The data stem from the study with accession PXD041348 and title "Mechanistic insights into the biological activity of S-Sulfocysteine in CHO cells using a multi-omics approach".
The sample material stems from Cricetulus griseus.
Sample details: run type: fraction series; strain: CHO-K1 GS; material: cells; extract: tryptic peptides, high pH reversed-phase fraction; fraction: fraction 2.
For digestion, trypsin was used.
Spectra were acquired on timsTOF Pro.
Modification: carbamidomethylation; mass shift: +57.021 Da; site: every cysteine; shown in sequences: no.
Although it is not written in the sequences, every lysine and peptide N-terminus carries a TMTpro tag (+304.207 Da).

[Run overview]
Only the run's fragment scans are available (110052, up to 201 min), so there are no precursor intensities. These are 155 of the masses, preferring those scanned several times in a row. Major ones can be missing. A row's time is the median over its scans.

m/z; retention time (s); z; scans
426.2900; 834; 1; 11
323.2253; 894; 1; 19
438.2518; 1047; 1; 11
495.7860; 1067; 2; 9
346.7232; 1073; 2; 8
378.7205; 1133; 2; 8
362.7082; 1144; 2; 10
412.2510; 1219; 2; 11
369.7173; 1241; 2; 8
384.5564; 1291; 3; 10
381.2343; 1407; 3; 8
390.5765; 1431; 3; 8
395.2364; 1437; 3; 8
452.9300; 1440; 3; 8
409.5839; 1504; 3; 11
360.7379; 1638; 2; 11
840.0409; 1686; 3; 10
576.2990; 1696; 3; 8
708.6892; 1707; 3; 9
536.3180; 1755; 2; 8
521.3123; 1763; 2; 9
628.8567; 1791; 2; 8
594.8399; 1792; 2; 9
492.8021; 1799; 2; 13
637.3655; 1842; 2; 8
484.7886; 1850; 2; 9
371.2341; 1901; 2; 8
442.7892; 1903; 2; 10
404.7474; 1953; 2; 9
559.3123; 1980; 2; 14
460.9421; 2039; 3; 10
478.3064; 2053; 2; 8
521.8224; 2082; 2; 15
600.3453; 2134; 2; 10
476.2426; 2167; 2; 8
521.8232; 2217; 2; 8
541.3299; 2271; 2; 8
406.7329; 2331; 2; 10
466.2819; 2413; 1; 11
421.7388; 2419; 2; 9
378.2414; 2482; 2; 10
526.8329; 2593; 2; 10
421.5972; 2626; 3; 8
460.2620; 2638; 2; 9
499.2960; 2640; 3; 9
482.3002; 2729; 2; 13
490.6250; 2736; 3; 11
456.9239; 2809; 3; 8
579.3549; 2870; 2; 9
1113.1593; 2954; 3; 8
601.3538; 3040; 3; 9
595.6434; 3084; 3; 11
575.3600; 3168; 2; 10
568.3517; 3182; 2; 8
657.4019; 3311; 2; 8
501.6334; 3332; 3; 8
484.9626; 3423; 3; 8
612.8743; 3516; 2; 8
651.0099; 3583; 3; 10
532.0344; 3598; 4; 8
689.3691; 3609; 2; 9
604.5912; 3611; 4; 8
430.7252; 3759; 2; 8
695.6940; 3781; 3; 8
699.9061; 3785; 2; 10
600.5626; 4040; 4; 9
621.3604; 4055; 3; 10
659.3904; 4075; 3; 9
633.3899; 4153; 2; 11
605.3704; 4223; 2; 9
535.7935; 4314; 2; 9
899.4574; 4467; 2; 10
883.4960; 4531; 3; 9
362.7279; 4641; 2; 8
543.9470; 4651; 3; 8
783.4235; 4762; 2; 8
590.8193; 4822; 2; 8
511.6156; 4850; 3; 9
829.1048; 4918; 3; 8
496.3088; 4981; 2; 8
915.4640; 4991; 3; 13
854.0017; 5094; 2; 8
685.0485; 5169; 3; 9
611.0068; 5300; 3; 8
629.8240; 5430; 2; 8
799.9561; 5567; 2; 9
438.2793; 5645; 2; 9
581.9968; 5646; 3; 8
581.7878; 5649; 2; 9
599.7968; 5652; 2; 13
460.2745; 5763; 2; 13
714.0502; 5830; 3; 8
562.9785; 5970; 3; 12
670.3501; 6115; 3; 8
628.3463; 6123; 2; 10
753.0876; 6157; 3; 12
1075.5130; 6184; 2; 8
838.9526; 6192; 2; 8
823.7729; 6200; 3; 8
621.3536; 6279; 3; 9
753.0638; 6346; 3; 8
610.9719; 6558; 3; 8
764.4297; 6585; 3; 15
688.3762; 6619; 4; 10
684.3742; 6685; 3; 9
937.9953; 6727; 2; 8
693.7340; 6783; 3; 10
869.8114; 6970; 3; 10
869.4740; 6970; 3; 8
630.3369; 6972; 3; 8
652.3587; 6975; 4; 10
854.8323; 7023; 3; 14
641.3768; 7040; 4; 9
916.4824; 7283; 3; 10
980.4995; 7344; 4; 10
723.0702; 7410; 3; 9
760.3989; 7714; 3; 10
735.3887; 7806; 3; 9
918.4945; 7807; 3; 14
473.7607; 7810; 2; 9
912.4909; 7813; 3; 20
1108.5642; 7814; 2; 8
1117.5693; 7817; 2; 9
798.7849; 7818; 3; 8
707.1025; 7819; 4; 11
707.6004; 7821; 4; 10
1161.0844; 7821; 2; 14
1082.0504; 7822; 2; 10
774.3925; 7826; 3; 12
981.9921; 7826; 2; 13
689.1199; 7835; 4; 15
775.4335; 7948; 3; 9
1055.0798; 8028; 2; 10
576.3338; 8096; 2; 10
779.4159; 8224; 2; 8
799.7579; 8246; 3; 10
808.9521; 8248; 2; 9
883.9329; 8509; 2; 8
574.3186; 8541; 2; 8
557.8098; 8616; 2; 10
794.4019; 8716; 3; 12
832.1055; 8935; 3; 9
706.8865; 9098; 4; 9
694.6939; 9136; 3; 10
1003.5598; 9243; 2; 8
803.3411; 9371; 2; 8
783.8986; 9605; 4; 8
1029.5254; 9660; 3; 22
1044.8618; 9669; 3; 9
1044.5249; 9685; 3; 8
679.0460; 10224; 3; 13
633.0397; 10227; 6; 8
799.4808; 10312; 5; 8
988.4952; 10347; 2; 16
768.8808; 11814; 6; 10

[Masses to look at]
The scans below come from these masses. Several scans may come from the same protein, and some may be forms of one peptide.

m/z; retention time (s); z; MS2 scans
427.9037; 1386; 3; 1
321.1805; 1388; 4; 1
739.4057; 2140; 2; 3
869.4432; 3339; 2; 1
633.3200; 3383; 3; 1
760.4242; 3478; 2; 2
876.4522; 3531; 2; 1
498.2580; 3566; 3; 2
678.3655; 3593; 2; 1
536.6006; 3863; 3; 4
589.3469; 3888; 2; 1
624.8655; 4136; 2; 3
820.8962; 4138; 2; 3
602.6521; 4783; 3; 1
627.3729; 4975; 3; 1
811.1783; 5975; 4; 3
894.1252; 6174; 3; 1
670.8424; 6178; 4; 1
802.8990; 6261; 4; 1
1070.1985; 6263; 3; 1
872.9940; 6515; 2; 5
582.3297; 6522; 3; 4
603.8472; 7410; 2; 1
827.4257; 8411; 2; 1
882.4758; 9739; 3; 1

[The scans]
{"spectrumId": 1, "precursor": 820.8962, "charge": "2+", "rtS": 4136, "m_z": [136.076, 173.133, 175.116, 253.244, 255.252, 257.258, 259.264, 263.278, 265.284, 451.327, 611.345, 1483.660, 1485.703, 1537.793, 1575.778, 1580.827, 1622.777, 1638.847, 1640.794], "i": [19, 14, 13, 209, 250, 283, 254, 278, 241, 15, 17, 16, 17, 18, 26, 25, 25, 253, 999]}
Peptide candidates:
1. CDESSFCK	60%
2. something else	40%
Protein: Neutral alpha-glucosidase AB (Ganab, A0A8C2MU62), if the peptide is right
Ion assignments: y1 (451.327) | y2 (611.345) | prec (1640.794)

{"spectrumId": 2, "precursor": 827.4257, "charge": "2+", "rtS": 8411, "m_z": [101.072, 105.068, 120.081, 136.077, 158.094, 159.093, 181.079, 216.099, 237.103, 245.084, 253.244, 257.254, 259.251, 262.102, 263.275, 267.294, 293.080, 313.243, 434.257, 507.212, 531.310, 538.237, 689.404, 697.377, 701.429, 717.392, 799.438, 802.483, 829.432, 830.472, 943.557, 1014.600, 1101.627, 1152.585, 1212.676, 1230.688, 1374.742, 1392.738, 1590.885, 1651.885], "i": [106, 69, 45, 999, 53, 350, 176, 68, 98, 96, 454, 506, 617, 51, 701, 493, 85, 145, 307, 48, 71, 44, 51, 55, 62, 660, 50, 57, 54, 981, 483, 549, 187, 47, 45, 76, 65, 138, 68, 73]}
Peptide candidates:
1. EPWLLASQYQD	99%
Protein: Neutral alpha-glucosidase AB (Ganab, A0A8C2MU62)
Ion assignments: imm(Q) (101.072) | imm(Y) (136.077) | imm(W) (159.093) | int(SQ) (216.099) | y2 (262.102) | b1 (434.257) | b2 (531.310) | b3 (717.392) | a4 (802.483) | b4 (830.472) | b5 (943.557) | b6 (1014.600) | b7 (1101.627) | b9-H2O (1374.742) | b9 (1392.738)

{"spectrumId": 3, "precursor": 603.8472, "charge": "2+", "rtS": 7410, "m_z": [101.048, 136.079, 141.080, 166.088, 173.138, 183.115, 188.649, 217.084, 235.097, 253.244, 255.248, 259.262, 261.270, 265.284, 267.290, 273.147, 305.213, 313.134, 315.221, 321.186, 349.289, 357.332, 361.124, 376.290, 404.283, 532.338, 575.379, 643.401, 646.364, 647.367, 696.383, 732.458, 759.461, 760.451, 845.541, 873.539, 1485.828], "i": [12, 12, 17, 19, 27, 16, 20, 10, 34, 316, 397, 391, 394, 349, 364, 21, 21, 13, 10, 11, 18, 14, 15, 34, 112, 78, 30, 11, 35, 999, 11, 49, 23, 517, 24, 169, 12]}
Peptide candidates:
1. VQDILVTD	99%
Protein: Neutral alpha-glucosidase AB (Ganab, A0A8C2MU62)
Ion assignments: y2-H2O (217.084) | y2 (235.097) | whole tag (305.213) | a1 (376.290) | b1 (404.283) | b2 (532.338) | b3 (647.367) | a4 (732.458) | b4 (760.451) | a5 (845.541) | b5 (873.539)

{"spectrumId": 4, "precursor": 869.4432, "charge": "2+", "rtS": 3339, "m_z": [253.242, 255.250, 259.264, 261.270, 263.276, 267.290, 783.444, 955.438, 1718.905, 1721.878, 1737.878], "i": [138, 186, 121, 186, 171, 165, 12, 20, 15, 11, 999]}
Peptide candidates:
1. MESTSDSASSK	60%
2. something else	40%
Protein: Swi5-dependent recombination DNA repair protein 1 homolog (LOC100755061, A0A8C2M753), if the peptide is right
Ion assignments: y5 (783.444) | b6 (955.438) | prec (1737.878)

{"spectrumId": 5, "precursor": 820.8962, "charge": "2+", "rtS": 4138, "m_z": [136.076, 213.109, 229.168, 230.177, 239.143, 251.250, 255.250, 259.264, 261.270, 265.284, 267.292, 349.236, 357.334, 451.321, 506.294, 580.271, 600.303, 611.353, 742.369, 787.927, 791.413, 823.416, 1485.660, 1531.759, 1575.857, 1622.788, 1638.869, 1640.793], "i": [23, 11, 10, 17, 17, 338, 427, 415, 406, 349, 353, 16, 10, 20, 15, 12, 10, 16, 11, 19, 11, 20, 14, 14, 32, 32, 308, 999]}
Peptide candidates:
1. CDESSFCK	55%
2. something else	45%
Protein: Neutral alpha-glucosidase AB (Ganab, A0A8C2MU62), if the peptide is right
Ion assignments: y1 (451.321) | b2 (580.271) | y2 (611.353) | prec (1640.793)

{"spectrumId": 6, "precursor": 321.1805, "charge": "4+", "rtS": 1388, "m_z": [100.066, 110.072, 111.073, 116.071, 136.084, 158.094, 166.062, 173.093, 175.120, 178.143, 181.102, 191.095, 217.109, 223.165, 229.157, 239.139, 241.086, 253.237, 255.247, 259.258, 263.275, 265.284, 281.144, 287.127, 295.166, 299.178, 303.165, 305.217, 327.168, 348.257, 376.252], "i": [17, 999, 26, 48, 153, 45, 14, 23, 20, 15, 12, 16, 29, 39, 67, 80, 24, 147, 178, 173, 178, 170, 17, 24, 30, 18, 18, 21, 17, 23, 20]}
Peptide candidates:
1. AHAHLDTGR	85%
2. something else	15%
Protein: Neutral alpha-glucosidase AB (Ganab, A0A8C2MU62)
Ion assignments: imm(H) (110.072) | y1-NH3 (158.094) | y1 (175.120) | whole tag (305.217) | a1 (348.257) | b1 (376.252)

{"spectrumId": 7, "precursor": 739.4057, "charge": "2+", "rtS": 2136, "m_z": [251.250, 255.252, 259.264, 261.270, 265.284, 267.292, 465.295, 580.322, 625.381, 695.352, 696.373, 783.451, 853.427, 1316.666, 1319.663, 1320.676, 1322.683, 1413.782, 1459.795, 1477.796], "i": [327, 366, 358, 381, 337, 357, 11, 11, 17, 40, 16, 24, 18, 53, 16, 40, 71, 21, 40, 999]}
Peptide candidates:
1. STSDSASSK	90%
Protein: Swi5-dependent recombination DNA repair protein 1 homolog (LOC100755061, A0A8C2M753)
Ion assignments: a2 (465.295) | b3 (580.322) | y3 (625.381) | b4 (695.352) | y5 (783.451) | b6 (853.427) | prec (1477.796)

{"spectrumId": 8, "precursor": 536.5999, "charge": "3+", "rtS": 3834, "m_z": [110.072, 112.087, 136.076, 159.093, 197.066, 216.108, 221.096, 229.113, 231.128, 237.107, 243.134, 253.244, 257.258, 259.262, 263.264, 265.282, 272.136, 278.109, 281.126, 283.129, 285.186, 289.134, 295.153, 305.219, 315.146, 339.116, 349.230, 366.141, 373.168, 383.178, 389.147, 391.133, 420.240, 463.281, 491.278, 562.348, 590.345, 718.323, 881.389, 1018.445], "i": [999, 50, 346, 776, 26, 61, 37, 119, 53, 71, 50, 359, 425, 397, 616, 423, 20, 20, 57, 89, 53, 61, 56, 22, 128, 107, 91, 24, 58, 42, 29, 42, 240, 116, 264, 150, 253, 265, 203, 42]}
Peptide candidates:
1. DAVHYGGWENR	99%
Protein: Neutral alpha-glucosidase AB (Ganab, A0A8C2MU62)
Ion assignments: imm(H) (110.072) | imm(R-NH3) (112.087) | imm(Y) (136.076) | imm(W) (159.093) | y2-NH3 (272.136) | b1 (420.240) | a2 (463.281) | b2 (491.278) | a3 (562.348) | b3 (590.345) | y6 (718.323) | y7 (881.389) | y8 (1018.445)

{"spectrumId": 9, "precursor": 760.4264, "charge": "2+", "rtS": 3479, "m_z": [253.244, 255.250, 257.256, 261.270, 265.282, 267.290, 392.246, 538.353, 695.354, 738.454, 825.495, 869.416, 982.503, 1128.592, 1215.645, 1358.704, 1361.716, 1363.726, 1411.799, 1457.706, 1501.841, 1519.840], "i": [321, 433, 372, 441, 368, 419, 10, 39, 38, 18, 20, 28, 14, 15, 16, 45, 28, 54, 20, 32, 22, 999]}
Peptide candidates:
1. STSDSSLSK	90%
Protein: Swi5-dependent recombination DNA repair protein 1 homolog (LOC100755061, A0A8C2M753)
Ion assignments: b1 (392.246) | y2 (538.353) | b4 (695.354) | y4 (738.454) | y5 (825.495) | b6 (869.416) | b7 (982.503) | y8 (1128.592) | prec (1519.840)

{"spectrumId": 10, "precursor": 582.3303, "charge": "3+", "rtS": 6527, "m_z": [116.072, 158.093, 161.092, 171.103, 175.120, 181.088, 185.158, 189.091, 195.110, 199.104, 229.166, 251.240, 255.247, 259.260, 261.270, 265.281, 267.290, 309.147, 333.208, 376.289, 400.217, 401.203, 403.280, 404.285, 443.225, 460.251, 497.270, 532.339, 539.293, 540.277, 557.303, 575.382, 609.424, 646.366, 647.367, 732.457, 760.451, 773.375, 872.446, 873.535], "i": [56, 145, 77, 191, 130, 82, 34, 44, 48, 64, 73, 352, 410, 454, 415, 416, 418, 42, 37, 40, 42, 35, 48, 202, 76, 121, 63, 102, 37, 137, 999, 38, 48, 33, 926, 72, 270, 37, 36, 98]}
Relative to scan 3, the neutral mass is about 538.29 Da heavier. The peaks in common include that scan's b1, b2, b3, b4 and b5. Shifted by that mass: that scan's y2 to 773.375 (y7 here).
Peptide candidates:
1. VQDILVTDPPTSR	99%
Protein: Neutral alpha-glucosidase AB (Ganab, A0A8C2MU62)
Ion assignments: y1-NH3 (158.093) | y1 (175.120) | a1 (376.289) | b1 (404.285) | y4-NH3 (443.225) | y4 (460.251) | b2 (532.339) | y5-H2O (539.293) | y5-NH3 (540.277) | y5 (557.303) | b3 (647.367) | a4 (732.457) | b4 (760.451) | y7 (773.375) | y8 (872.446) | b5 (873.535)

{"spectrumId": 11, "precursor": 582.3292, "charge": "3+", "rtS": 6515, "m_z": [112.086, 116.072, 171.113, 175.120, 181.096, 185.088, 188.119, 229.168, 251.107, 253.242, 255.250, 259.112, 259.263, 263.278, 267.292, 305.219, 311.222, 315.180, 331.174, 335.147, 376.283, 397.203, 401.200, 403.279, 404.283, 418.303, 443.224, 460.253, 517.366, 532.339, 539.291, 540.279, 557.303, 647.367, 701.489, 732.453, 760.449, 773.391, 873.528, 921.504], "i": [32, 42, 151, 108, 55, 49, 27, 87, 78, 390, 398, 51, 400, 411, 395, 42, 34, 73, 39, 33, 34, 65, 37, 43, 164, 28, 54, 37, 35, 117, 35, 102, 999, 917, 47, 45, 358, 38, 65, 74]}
The same precursor as scan 10 and at about the same time. Recurring here: that scan's b1, b2, b3, b4, b5, y1, y4 and y5.
Peptide candidates:
1. VQDILVTDPPTSR	99%
Protein: Neutral alpha-glucosidase AB (Ganab, A0A8C2MU62)
Ion assignments: imm(R-NH3) (112.086) | y1 (175.120) | a1 (376.283) | b1 (404.283) | y4-NH3 (443.224) | y4 (460.253) | b2 (532.339) | y5-H2O (539.291) | y5-NH3 (540.279) | y5 (557.303) | b3 (647.367) | a4 (732.453) | b4 (760.449) | b5 (873.528)

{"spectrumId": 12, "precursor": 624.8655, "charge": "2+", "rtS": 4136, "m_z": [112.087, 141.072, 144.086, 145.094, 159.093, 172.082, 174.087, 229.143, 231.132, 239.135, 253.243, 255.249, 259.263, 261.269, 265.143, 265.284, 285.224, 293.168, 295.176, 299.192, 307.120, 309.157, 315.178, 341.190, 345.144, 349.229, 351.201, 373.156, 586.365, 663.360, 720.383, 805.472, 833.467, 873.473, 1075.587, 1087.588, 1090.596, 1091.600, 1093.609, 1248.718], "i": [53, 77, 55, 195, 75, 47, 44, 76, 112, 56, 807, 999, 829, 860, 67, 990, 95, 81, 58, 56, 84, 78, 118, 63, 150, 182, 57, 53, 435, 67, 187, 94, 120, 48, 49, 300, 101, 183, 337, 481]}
Peptide candidates:
1. ATADGLIQR	85%
2. something else	15%
Protein: Neutral alpha-glucosidase AB (Ganab, A0A8C2MU62)
Ion assignments: imm(R-NH3) (112.087) | y6^2 (351.201) | y5 (586.365) | b4 (663.360) | b5 (720.383) | a6 (805.472) | b6 (833.467) | y8 (873.473) | prec (1248.718)

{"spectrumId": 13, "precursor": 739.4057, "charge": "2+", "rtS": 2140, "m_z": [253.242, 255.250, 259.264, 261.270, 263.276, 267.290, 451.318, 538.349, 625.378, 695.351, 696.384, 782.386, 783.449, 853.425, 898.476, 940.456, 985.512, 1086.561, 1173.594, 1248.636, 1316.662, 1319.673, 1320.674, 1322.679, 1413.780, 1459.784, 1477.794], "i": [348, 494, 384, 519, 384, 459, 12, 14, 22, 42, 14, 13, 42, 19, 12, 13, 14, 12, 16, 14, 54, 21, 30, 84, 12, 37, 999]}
Same precursor as scan 7 and at about the same time. The peaks in common include scan 7's b4, b6, y3 and y5.
Peptide candidates:
1. STSDSASSK	90%
Protein: Swi5-dependent recombination DNA repair protein 1 homolog (LOC100755061, A0A8C2M753)
Ion assignments: y1 (451.318) | y2 (538.349) | y3 (625.378) | b4 (695.351) | b5 (782.386) | y5 (783.449) | b6 (853.425) | y6 (898.476) | b7 (940.456) | y7 (985.512) | y8 (1086.561) | prec (1477.794)

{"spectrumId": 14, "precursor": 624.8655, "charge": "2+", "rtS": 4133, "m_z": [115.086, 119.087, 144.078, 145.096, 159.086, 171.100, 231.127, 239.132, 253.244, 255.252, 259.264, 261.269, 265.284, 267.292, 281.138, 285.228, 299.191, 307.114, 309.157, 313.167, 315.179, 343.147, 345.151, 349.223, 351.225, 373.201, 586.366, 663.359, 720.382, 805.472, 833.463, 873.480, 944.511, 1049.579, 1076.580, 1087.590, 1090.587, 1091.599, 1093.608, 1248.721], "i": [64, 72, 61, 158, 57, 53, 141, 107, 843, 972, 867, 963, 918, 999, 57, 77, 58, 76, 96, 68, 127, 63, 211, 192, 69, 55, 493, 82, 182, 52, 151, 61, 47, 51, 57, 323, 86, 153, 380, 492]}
Same precursor as scan 12 and at about the same time. Shared peaks include scan 12's b4, b5, b6, y5 and y8.
Peptide candidates:
1. ATADGLIQR	70%
2. something else	30%
Protein: Neutral alpha-glucosidase AB (Ganab, A0A8C2MU62), if the peptide is right
Ion assignments: y5 (586.366) | b4 (663.359) | b5 (720.382) | a6 (805.472) | b6 (833.463) | y8 (873.480) | prec (1248.721)

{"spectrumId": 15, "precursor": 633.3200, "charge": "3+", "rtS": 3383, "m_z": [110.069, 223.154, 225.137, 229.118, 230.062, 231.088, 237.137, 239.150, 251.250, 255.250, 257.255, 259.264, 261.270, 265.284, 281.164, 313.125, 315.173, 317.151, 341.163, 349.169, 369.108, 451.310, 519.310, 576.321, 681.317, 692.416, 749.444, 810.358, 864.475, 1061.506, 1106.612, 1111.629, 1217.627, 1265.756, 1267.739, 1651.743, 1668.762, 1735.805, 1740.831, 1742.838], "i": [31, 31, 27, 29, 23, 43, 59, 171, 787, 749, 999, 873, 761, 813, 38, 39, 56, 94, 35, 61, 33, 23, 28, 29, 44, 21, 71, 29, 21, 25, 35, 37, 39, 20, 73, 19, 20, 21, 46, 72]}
Peptide candidates:
1. TCDESSFCKR	60%
2. something else	40%
Protein: Neutral alpha-glucosidase AB (Ganab, A0A8C2MU62), if the peptide is right
Ion assignments: b3 (681.317) | y3-H2O (749.444) | b4 (810.358) | y7 (1217.627)

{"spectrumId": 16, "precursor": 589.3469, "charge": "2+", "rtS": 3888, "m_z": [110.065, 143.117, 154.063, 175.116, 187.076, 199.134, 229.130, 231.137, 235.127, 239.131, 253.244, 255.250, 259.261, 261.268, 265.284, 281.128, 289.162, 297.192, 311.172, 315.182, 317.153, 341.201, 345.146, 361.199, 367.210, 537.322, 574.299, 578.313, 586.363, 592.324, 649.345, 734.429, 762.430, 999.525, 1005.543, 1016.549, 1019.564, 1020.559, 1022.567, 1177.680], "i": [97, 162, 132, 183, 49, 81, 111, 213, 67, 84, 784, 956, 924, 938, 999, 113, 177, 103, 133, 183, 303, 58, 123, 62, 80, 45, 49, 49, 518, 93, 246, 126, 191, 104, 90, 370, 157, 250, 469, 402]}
Compared with scan 12, this peptide measures about 71.04 Da lighter. Shared peaks include scan 12's y5. Shifted by that mass: that scan's b4 to 592.324 (b3 here), b5 to 649.345 (b4 here), b6 to 762.430 (b5 here).
Peptide candidates:
1. TADGLIQR	65%
2. something else	35%
Protein: Neutral alpha-glucosidase AB (Ganab, A0A8C2MU62), if the peptide is right
Ion assignments: y1 (175.116) | y5 (586.363) | b3 (592.324) | b4 (649.345) | a5 (734.429) | b5 (762.430) | prec (1177.680)

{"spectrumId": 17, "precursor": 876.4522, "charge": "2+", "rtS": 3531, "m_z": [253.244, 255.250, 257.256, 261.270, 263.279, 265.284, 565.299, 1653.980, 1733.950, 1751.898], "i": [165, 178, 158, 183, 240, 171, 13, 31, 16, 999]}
Peptide candidates:
1. MESASDSTSTK	60%
2. something else	40%
Protein: Swi5-dependent recombination DNA repair protein 1 homolog (LOC100755061, A0A8C2M753), if the peptide is right
Ion assignments: b2 (565.299) | prec (1751.898)

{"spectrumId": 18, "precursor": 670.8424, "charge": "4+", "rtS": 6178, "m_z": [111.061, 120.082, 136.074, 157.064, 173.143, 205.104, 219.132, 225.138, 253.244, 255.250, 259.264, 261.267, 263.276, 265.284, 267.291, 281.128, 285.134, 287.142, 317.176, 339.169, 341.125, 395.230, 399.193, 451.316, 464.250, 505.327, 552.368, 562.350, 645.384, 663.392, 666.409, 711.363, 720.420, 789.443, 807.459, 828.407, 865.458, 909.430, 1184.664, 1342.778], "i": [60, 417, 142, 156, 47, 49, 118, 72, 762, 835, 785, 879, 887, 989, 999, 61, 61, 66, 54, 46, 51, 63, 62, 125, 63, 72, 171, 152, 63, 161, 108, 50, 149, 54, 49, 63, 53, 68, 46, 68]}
Peptide candidates:
1. SLGTGSSSALQNDFESENTK	90%
Protein: Swi5-dependent recombination DNA repair protein 1 homolog (LOC100755061, A0A8C2M753)
Ion assignments: imm(F) (120.082) | y1 (451.316) | b2 (505.327) | y2 (552.368) | b3 (562.350) | b4-H2O (645.384) | b4 (663.392) | y3 (666.409) | b5 (720.420) | b6-H2O (789.443) | b6 (807.459) | y5-NH3 (865.458)

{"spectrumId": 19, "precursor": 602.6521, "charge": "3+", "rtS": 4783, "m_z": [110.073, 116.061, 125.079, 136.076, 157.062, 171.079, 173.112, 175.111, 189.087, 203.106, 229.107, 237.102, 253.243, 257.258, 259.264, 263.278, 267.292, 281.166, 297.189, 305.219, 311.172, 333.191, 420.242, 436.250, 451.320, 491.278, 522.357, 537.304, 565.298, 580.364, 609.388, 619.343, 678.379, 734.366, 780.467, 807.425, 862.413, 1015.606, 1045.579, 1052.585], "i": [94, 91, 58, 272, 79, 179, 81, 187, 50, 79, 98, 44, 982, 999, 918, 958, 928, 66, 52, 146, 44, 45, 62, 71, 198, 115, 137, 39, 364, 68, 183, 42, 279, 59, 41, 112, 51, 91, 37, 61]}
Peptide candidates:
1. MEIESDSTSAK	99%
Protein: Swi5-dependent recombination DNA repair protein 1 homolog (LOC100755061, A0A8C2M753)
Ion assignments: b1 (436.250) | y1 (451.320) | y2 (522.357) | a2 (537.304) | b2 (565.298) | y3 (609.388) | b3 (678.379) | b4 (807.425)

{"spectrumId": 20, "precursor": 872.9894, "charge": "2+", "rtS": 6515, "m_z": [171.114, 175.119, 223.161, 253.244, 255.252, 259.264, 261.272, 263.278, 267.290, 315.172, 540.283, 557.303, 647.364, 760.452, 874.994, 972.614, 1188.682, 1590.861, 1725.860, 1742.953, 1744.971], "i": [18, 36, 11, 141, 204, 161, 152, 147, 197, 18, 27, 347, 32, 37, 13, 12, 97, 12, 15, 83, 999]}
Same neutral mass as scan 11, in a different charge state and at about the same time. Recurring here: that scan's b3, b4, y1 and y5.
Peptide candidates:
1. VQDILVTDPPTSR	90%
Protein: Neutral alpha-glucosidase AB (Ganab, A0A8C2MU62)
Ion assignments: y1 (175.119) | y5-NH3 (540.283) | y5 (557.303) | b3 (647.364) | b4 (760.452) | b6 (972.614) | b8 (1188.682) | prec (1744.971)

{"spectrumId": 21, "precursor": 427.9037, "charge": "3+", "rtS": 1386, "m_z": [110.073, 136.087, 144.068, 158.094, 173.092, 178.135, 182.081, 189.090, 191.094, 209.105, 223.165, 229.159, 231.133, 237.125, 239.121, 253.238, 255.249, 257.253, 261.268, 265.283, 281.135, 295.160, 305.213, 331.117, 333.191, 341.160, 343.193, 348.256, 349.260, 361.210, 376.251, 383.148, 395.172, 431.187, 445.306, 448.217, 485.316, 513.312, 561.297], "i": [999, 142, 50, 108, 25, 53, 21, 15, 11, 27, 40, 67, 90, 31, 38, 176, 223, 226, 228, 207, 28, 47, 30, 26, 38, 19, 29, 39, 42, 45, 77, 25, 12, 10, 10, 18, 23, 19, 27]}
Peptide candidates:
1. AHAHLDTGR	99%
Protein: Neutral alpha-glucosidase AB (Ganab, A0A8C2MU62)
Ion assignments: imm(H) (110.073) | y1-NH3 (158.094) | int(HA) (209.105) | whole tag (305.213) | y3 (333.191) | a1 (348.256) | b4^2 (361.210) | b1 (376.251) | y4-NH3 (431.187) | y4 (448.217) | a2 (485.316) | b2 (513.312) | y5 (561.297)

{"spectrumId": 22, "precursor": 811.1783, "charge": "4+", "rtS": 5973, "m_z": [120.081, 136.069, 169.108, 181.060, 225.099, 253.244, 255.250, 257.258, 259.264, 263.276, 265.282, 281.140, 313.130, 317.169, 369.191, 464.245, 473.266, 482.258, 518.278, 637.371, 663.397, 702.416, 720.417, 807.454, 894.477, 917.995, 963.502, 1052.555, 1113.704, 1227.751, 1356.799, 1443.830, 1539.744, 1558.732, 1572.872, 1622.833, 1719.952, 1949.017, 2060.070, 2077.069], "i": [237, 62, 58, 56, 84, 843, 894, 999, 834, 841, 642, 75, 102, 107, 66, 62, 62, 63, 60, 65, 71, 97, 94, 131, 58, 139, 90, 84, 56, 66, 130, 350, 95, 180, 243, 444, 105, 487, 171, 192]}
Relative to scan 18, the neutral mass is about 561.34 Da heavier. Shared peaks include scan 18's b4, b5 and b6. Shifted by that mass: scan 18's y2 to 1113.704 (y4 here), y3 to 1227.751 (y5 here).
Peptide candidates:
1. SLGTGSSSALQNDFESENTKEK	99%
Protein: Swi5-dependent recombination DNA repair protein 1 homolog (LOC100755061, A0A8C2M753)
Ion assignments: imm(F) (120.081) | b4 (663.397) | b5-H2O (702.416) | b5 (720.417) | b6 (807.454) | b7 (894.477) | y10^2 (917.995) | b8-H2O (963.502) | b9 (1052.555) | y4 (1113.704) | y5 (1227.751) | y6 (1356.799) | y7 (1443.830) | y8 (1572.872) | y9 (1719.952) | y11 (1949.017) | y12-NH3 (2060.070) | y12 (2077.069)

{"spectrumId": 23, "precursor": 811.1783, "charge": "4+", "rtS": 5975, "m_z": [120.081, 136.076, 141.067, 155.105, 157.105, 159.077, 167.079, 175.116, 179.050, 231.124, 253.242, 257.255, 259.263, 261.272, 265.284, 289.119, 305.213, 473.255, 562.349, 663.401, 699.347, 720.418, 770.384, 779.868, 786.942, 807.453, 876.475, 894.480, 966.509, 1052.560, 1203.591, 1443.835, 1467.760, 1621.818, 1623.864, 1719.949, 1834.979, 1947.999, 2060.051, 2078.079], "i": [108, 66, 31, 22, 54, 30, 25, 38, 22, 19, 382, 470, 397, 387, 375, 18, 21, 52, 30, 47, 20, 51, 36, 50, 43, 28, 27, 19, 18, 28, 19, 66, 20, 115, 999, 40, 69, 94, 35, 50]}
Same precursor as scan 22 and at about the same time. Shared peaks include that scan's b4, b5, b6, b7, b9, y7 and y9.
Peptide candidates:
1. SLGTGSSSALQNDFESENTKEK	90%
Protein: Swi5-dependent recombination DNA repair protein 1 homolog (LOC100755061, A0A8C2M753)
Ion assignments: imm(F) (120.081) | whole tag (305.213) | b3 (562.349) | b4 (663.401) | b5 (720.418) | y8^2 (786.942) | b6 (807.453) | b7-H2O (876.475) | b7 (894.480) | y11-NH3^2 (966.509) | b9 (1052.560) | y7 (1443.835) | y9 (1719.949) | y10 (1834.979) | y12-NH3 (2060.051)

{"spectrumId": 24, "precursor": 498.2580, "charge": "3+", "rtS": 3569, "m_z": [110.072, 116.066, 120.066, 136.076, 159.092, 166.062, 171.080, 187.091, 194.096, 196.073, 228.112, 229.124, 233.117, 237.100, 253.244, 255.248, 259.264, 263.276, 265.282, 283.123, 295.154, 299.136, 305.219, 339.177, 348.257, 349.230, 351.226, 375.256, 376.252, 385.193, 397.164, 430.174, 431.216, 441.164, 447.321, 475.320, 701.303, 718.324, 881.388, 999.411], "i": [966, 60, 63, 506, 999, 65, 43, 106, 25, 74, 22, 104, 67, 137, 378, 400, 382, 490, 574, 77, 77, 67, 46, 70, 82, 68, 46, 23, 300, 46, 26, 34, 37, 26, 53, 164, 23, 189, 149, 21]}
Peptide candidates:
1. AVHYGGWENR	45%
2. something else	55%
Protein: Neutral alpha-glucosidase AB (Ganab, A0A8C2MU62), if the peptide is right
Ion assignments: imm(H) (110.072) | imm(Y) (136.076) | imm(W) (159.092) | a1 (348.257) | b1 (376.252) | int(WEN) (430.174) | a2 (447.321) | b2 (475.320) | y6-NH3 (701.303) | y6 (718.324) | y7 (881.388)

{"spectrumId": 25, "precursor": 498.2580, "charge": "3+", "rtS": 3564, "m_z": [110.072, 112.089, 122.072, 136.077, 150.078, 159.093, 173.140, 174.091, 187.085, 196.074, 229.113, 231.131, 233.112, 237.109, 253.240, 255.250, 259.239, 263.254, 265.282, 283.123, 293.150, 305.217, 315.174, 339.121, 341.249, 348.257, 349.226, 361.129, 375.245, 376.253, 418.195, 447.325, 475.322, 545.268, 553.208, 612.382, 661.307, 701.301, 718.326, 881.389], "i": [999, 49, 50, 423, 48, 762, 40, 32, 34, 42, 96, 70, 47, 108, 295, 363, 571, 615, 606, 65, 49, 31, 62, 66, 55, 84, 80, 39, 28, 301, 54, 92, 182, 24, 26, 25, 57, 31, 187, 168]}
Against scan 8, this peptide measures about 115.03 Da lighter. Shared peaks include that scan's y6 and y7. Moved by the same mass: that scan's b2 to 376.253 (b1 here), b3 to 475.322 (b2 here).
Peptide candidates:
1. AVHYGGWENR	99%
Protein: Neutral alpha-glucosidase AB (Ganab, A0A8C2MU62)
Ion assignments: imm(H) (110.072) | imm(Y) (136.077) | imm(W) (159.093) | whole tag (305.217) | a1 (348.257) | b1 (376.253) | a2 (447.325) | b2 (475.322) | b3 (612.382) | y5 (661.307) | y6-NH3 (701.301) | y6 (718.326) | y7 (881.389)

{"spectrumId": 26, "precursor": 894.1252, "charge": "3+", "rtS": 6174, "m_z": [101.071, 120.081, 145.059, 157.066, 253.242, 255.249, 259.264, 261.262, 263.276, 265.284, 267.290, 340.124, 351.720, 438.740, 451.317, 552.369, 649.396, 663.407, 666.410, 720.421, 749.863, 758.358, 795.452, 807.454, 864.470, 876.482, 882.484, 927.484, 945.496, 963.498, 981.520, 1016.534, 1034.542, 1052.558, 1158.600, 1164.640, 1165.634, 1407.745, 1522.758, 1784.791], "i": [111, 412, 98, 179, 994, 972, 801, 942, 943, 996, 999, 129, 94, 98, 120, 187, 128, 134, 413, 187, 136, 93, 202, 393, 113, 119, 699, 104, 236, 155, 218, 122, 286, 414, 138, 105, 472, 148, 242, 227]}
Same neutral mass as scan 18, in a different charge state and at about the same time. The peaks in common include that scan's b4, b5, b6, y1, y2 and y3.
Peptide candidates:
1. SLGTGSSSALQNDFESENTK	99%
Protein: Swi5-dependent recombination DNA repair protein 1 homolog (LOC100755061, A0A8C2M753)
Ion assignments: imm(Q) (101.071) | imm(F) (120.081) | y1 (451.317) | y2 (552.369) | y3-NH3 (649.396) | b4 (663.407) | y3 (666.410) | b5 (720.421) | y10-NH3^2 (749.863) | y10^2 (758.358) | y4 (795.452) | b6 (807.454) | y5-H2O (864.470) | b7-H2O (876.482) | y5 (882.484) | b8-H2O (963.498) | b8 (981.520) | b9-H2O (1034.542) | b9 (1052.558) | y7 (1158.600) | b10 (1165.634) | b12 (1407.745) | b13 (1522.758)

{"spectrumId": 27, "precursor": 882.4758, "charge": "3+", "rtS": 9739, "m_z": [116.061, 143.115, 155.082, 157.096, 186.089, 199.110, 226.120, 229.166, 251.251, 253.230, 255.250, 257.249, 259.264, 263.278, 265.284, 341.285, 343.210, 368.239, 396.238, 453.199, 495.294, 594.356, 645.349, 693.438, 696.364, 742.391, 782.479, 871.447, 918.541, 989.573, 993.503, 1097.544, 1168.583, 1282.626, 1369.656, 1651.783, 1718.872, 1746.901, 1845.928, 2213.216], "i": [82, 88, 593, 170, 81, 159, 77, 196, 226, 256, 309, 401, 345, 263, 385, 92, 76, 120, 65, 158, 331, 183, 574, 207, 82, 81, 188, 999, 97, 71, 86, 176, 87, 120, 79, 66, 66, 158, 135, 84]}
Peptide candidates:
1. GGPEPEPEAGGSPQGLVPGIVGAVVA	90%
Protein: CD99 antigen (Cd99, A0A8C2QI94)
Ion assignments: int(AGG) (186.089) | int(PEPE) (453.199) | int(PQGLV) (495.294) | b4 (645.349) | y9 (782.479) | b6 (871.447) | b8 (1097.544) | b9 (1168.583) | b11 (1282.626) | b12 (1369.656) | b15 (1651.783) | b17-H2O (1845.928)

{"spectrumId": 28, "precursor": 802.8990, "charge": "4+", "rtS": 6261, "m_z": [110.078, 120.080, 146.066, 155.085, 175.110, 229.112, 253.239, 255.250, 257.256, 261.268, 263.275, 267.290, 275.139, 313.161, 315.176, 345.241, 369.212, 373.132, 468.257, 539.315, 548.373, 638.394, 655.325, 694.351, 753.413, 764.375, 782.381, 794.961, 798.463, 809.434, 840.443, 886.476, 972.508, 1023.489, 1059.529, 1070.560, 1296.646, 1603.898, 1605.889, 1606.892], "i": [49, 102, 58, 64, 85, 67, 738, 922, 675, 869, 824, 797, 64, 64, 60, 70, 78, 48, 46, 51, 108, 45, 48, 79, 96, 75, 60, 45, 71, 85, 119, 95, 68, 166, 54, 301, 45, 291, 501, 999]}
Peptide candidates:
1. STSDSASTLPDTPGTSDTLPSPQTNTLGR	60%
2. something else	40%
Protein: Swi5-dependent recombination DNA repair protein 1 homolog (LOC100755061, A0A8C2M753), if the peptide is right
Ion assignments: b5-H2O (764.375) | b5 (782.381) | y8 (886.476) | b8-H2O (1023.489) | y10 (1070.560)

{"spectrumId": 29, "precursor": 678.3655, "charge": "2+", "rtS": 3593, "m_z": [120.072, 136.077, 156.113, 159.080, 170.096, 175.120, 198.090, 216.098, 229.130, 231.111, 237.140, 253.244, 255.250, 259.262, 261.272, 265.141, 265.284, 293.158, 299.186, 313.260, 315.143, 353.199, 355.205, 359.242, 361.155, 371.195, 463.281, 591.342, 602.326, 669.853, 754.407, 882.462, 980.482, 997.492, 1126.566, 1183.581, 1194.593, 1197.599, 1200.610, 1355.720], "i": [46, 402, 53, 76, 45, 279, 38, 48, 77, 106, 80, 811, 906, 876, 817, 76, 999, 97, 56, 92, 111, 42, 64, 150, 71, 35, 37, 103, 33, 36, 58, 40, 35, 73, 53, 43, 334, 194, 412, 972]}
Peptide candidates:
1. ASQYQDAIR	85%
2. something else	15%
Protein: Neutral alpha-glucosidase AB (Ganab, A0A8C2MU62)
Ion assignments: imm(Y) (136.077) | y1 (175.120) | y3 (359.242) | b2 (463.281) | b3 (591.342) | y5 (602.326) | prec-NH3^2 (669.853) | b4 (754.407) | b5 (882.462) | y8 (980.482) | b6 (997.492) | prec (1355.720)

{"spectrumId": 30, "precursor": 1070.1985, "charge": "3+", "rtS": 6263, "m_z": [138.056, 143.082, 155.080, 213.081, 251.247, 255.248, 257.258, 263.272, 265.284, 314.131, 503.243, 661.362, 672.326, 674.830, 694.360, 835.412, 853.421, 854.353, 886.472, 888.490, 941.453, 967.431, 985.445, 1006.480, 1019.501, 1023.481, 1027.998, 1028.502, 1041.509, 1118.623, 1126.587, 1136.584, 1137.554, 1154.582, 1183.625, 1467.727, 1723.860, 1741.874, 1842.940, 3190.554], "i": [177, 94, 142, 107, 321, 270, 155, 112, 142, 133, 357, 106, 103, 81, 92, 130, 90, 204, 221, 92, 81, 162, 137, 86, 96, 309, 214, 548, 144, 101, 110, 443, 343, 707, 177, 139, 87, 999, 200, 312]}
Peptide candidates:
1. STSDSASTLPDTPGTSDTLPSPQTNTLGR	90%
Protein: Swi5-dependent recombination DNA repair protein 1 homolog (LOC100755061, A0A8C2M753)
Ion assignments: int(PG) (155.080) | y6 (661.362) | b6-H2O (835.412) | b6 (853.421) | y8 (886.472) | y20-NH3^2 (1019.501) | b8-H2O (1023.481) | y20^2 (1027.998) | b8 (1041.509) | a9 (1126.587) | b9-H2O (1136.584) | b9 (1154.582) | y11 (1183.625) | b12 (1467.727) | y17-H2O (1723.860) | y17 (1741.874) | y18 (1842.940)

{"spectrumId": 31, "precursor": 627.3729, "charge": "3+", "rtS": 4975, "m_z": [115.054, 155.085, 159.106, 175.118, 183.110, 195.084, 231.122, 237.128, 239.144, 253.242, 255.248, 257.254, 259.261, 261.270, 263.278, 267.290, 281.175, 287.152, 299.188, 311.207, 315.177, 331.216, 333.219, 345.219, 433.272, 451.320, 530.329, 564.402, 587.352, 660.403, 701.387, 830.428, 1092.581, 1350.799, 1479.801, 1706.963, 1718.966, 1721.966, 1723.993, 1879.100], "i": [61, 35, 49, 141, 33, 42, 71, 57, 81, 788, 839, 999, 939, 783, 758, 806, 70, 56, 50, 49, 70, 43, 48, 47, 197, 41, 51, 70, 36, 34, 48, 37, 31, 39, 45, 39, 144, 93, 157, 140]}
Peptide candidates:
1. QVQEKEELLR	90%
Protein: Swi5-dependent recombination DNA repair protein 1 homolog (LOC100755061, A0A8C2M753)
Ion assignments: y1 (175.118) | b1 (433.272) | y4 (530.329) | b3 (660.403) | b6 (1350.799) | b7 (1479.801)

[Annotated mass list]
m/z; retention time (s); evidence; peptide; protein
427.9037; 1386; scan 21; AHAHLDTGR; Ganab
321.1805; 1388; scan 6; AHAHLDTGR; Ganab
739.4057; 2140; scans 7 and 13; STSDSASSK; Swi5-dependent recombination DNA repair protein 1 homolog (A0A8C2M753)
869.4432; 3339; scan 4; MESTSDSASSK (uncertain); Swi5-dependent recombination DNA repair protein 1 homolog (A0A8C2M753), if the peptide is right
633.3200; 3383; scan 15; TCDESSFCKR (uncertain); Ganab, if the peptide is right
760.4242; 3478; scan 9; STSDSSLSK; Swi5-dependent recombination DNA repair protein 1 homolog (A0A8C2M753)
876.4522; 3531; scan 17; MESASDSTSTK (uncertain); Swi5-dependent recombination DNA repair protein 1 homolog (A0A8C2M753), if the peptide is right
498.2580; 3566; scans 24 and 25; AVHYGGWENR; Ganab
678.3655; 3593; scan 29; ASQYQDAIR; Ganab
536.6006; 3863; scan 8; DAVHYGGWENR; Ganab
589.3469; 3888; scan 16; TADGLIQR (uncertain); Ganab, if the peptide is right
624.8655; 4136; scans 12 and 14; ATADGLIQR; Ganab
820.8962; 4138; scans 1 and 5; CDESSFCK (uncertain); Ganab, if the peptide is right
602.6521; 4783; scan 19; MEIESDSTSAK; Swi5-dependent recombination DNA repair protein 1 homolog (A0A8C2M753)
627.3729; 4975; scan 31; QVQEKEELLR; Swi5-dependent recombination DNA repair protein 1 homolog (A0A8C2M753)
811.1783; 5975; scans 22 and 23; SLGTGSSSALQNDFESENTKEK; Swi5-dependent recombination DNA repair protein 1 homolog (A0A8C2M753)
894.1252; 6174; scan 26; SLGTGSSSALQNDFESENTK; Swi5-dependent recombination DNA repair protein 1 homolog (A0A8C2M753)
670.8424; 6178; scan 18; SLGTGSSSALQNDFESENTK; Swi5-dependent recombination DNA repair protein 1 homolog (A0A8C2M753)
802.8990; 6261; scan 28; STSDSASTLPDTPGTSDTLPSPQTNTLGR (uncertain); Swi5-dependent recombination DNA repair protein 1 homolog (A0A8C2M753), if the peptide is right
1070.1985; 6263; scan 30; STSDSASTLPDTPGTSDTLPSPQTNTLGR; Swi5-dependent recombination DNA repair protein 1 homolog (A0A8C2M753)
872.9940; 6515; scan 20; VQDILVTDPPTSR; Ganab
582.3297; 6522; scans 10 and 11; VQDILVTDPPTSR; Ganab
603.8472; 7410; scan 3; VQDILVTD; Ganab
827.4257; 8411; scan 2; EPWLLASQYQD; Ganab
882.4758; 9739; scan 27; GGPEPEPEAGGSPQGLVPGIVGAVVA; Cd99

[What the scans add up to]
- Scans 2, 3, 6, 8, 10, 11, 12, 20, 21, 25 and 29: 8 peptides of Neutral alpha-glucosidase AB (Ganab, A0A8C2MU62). These scans cover residues 115-127, 581-591, 604-612, 697-705 and 707-720 of its 966 residues. Scans 1, 5, 14, 15, 16 and 24 may belong here too.
- Scans 7, 9, 13, 18, 19, 22, 23, 26, 30 and 31: 7 peptides of Swi5-dependent recombination DNA repair protein 1 homolog (LOC100755061, A0A8C2M753). These scans cover residues 91-101, 104-112, 116-124, 152-180, 260-281 and 292-301 of its 375 residues. Scans 4, 17 and 28 may belong here too.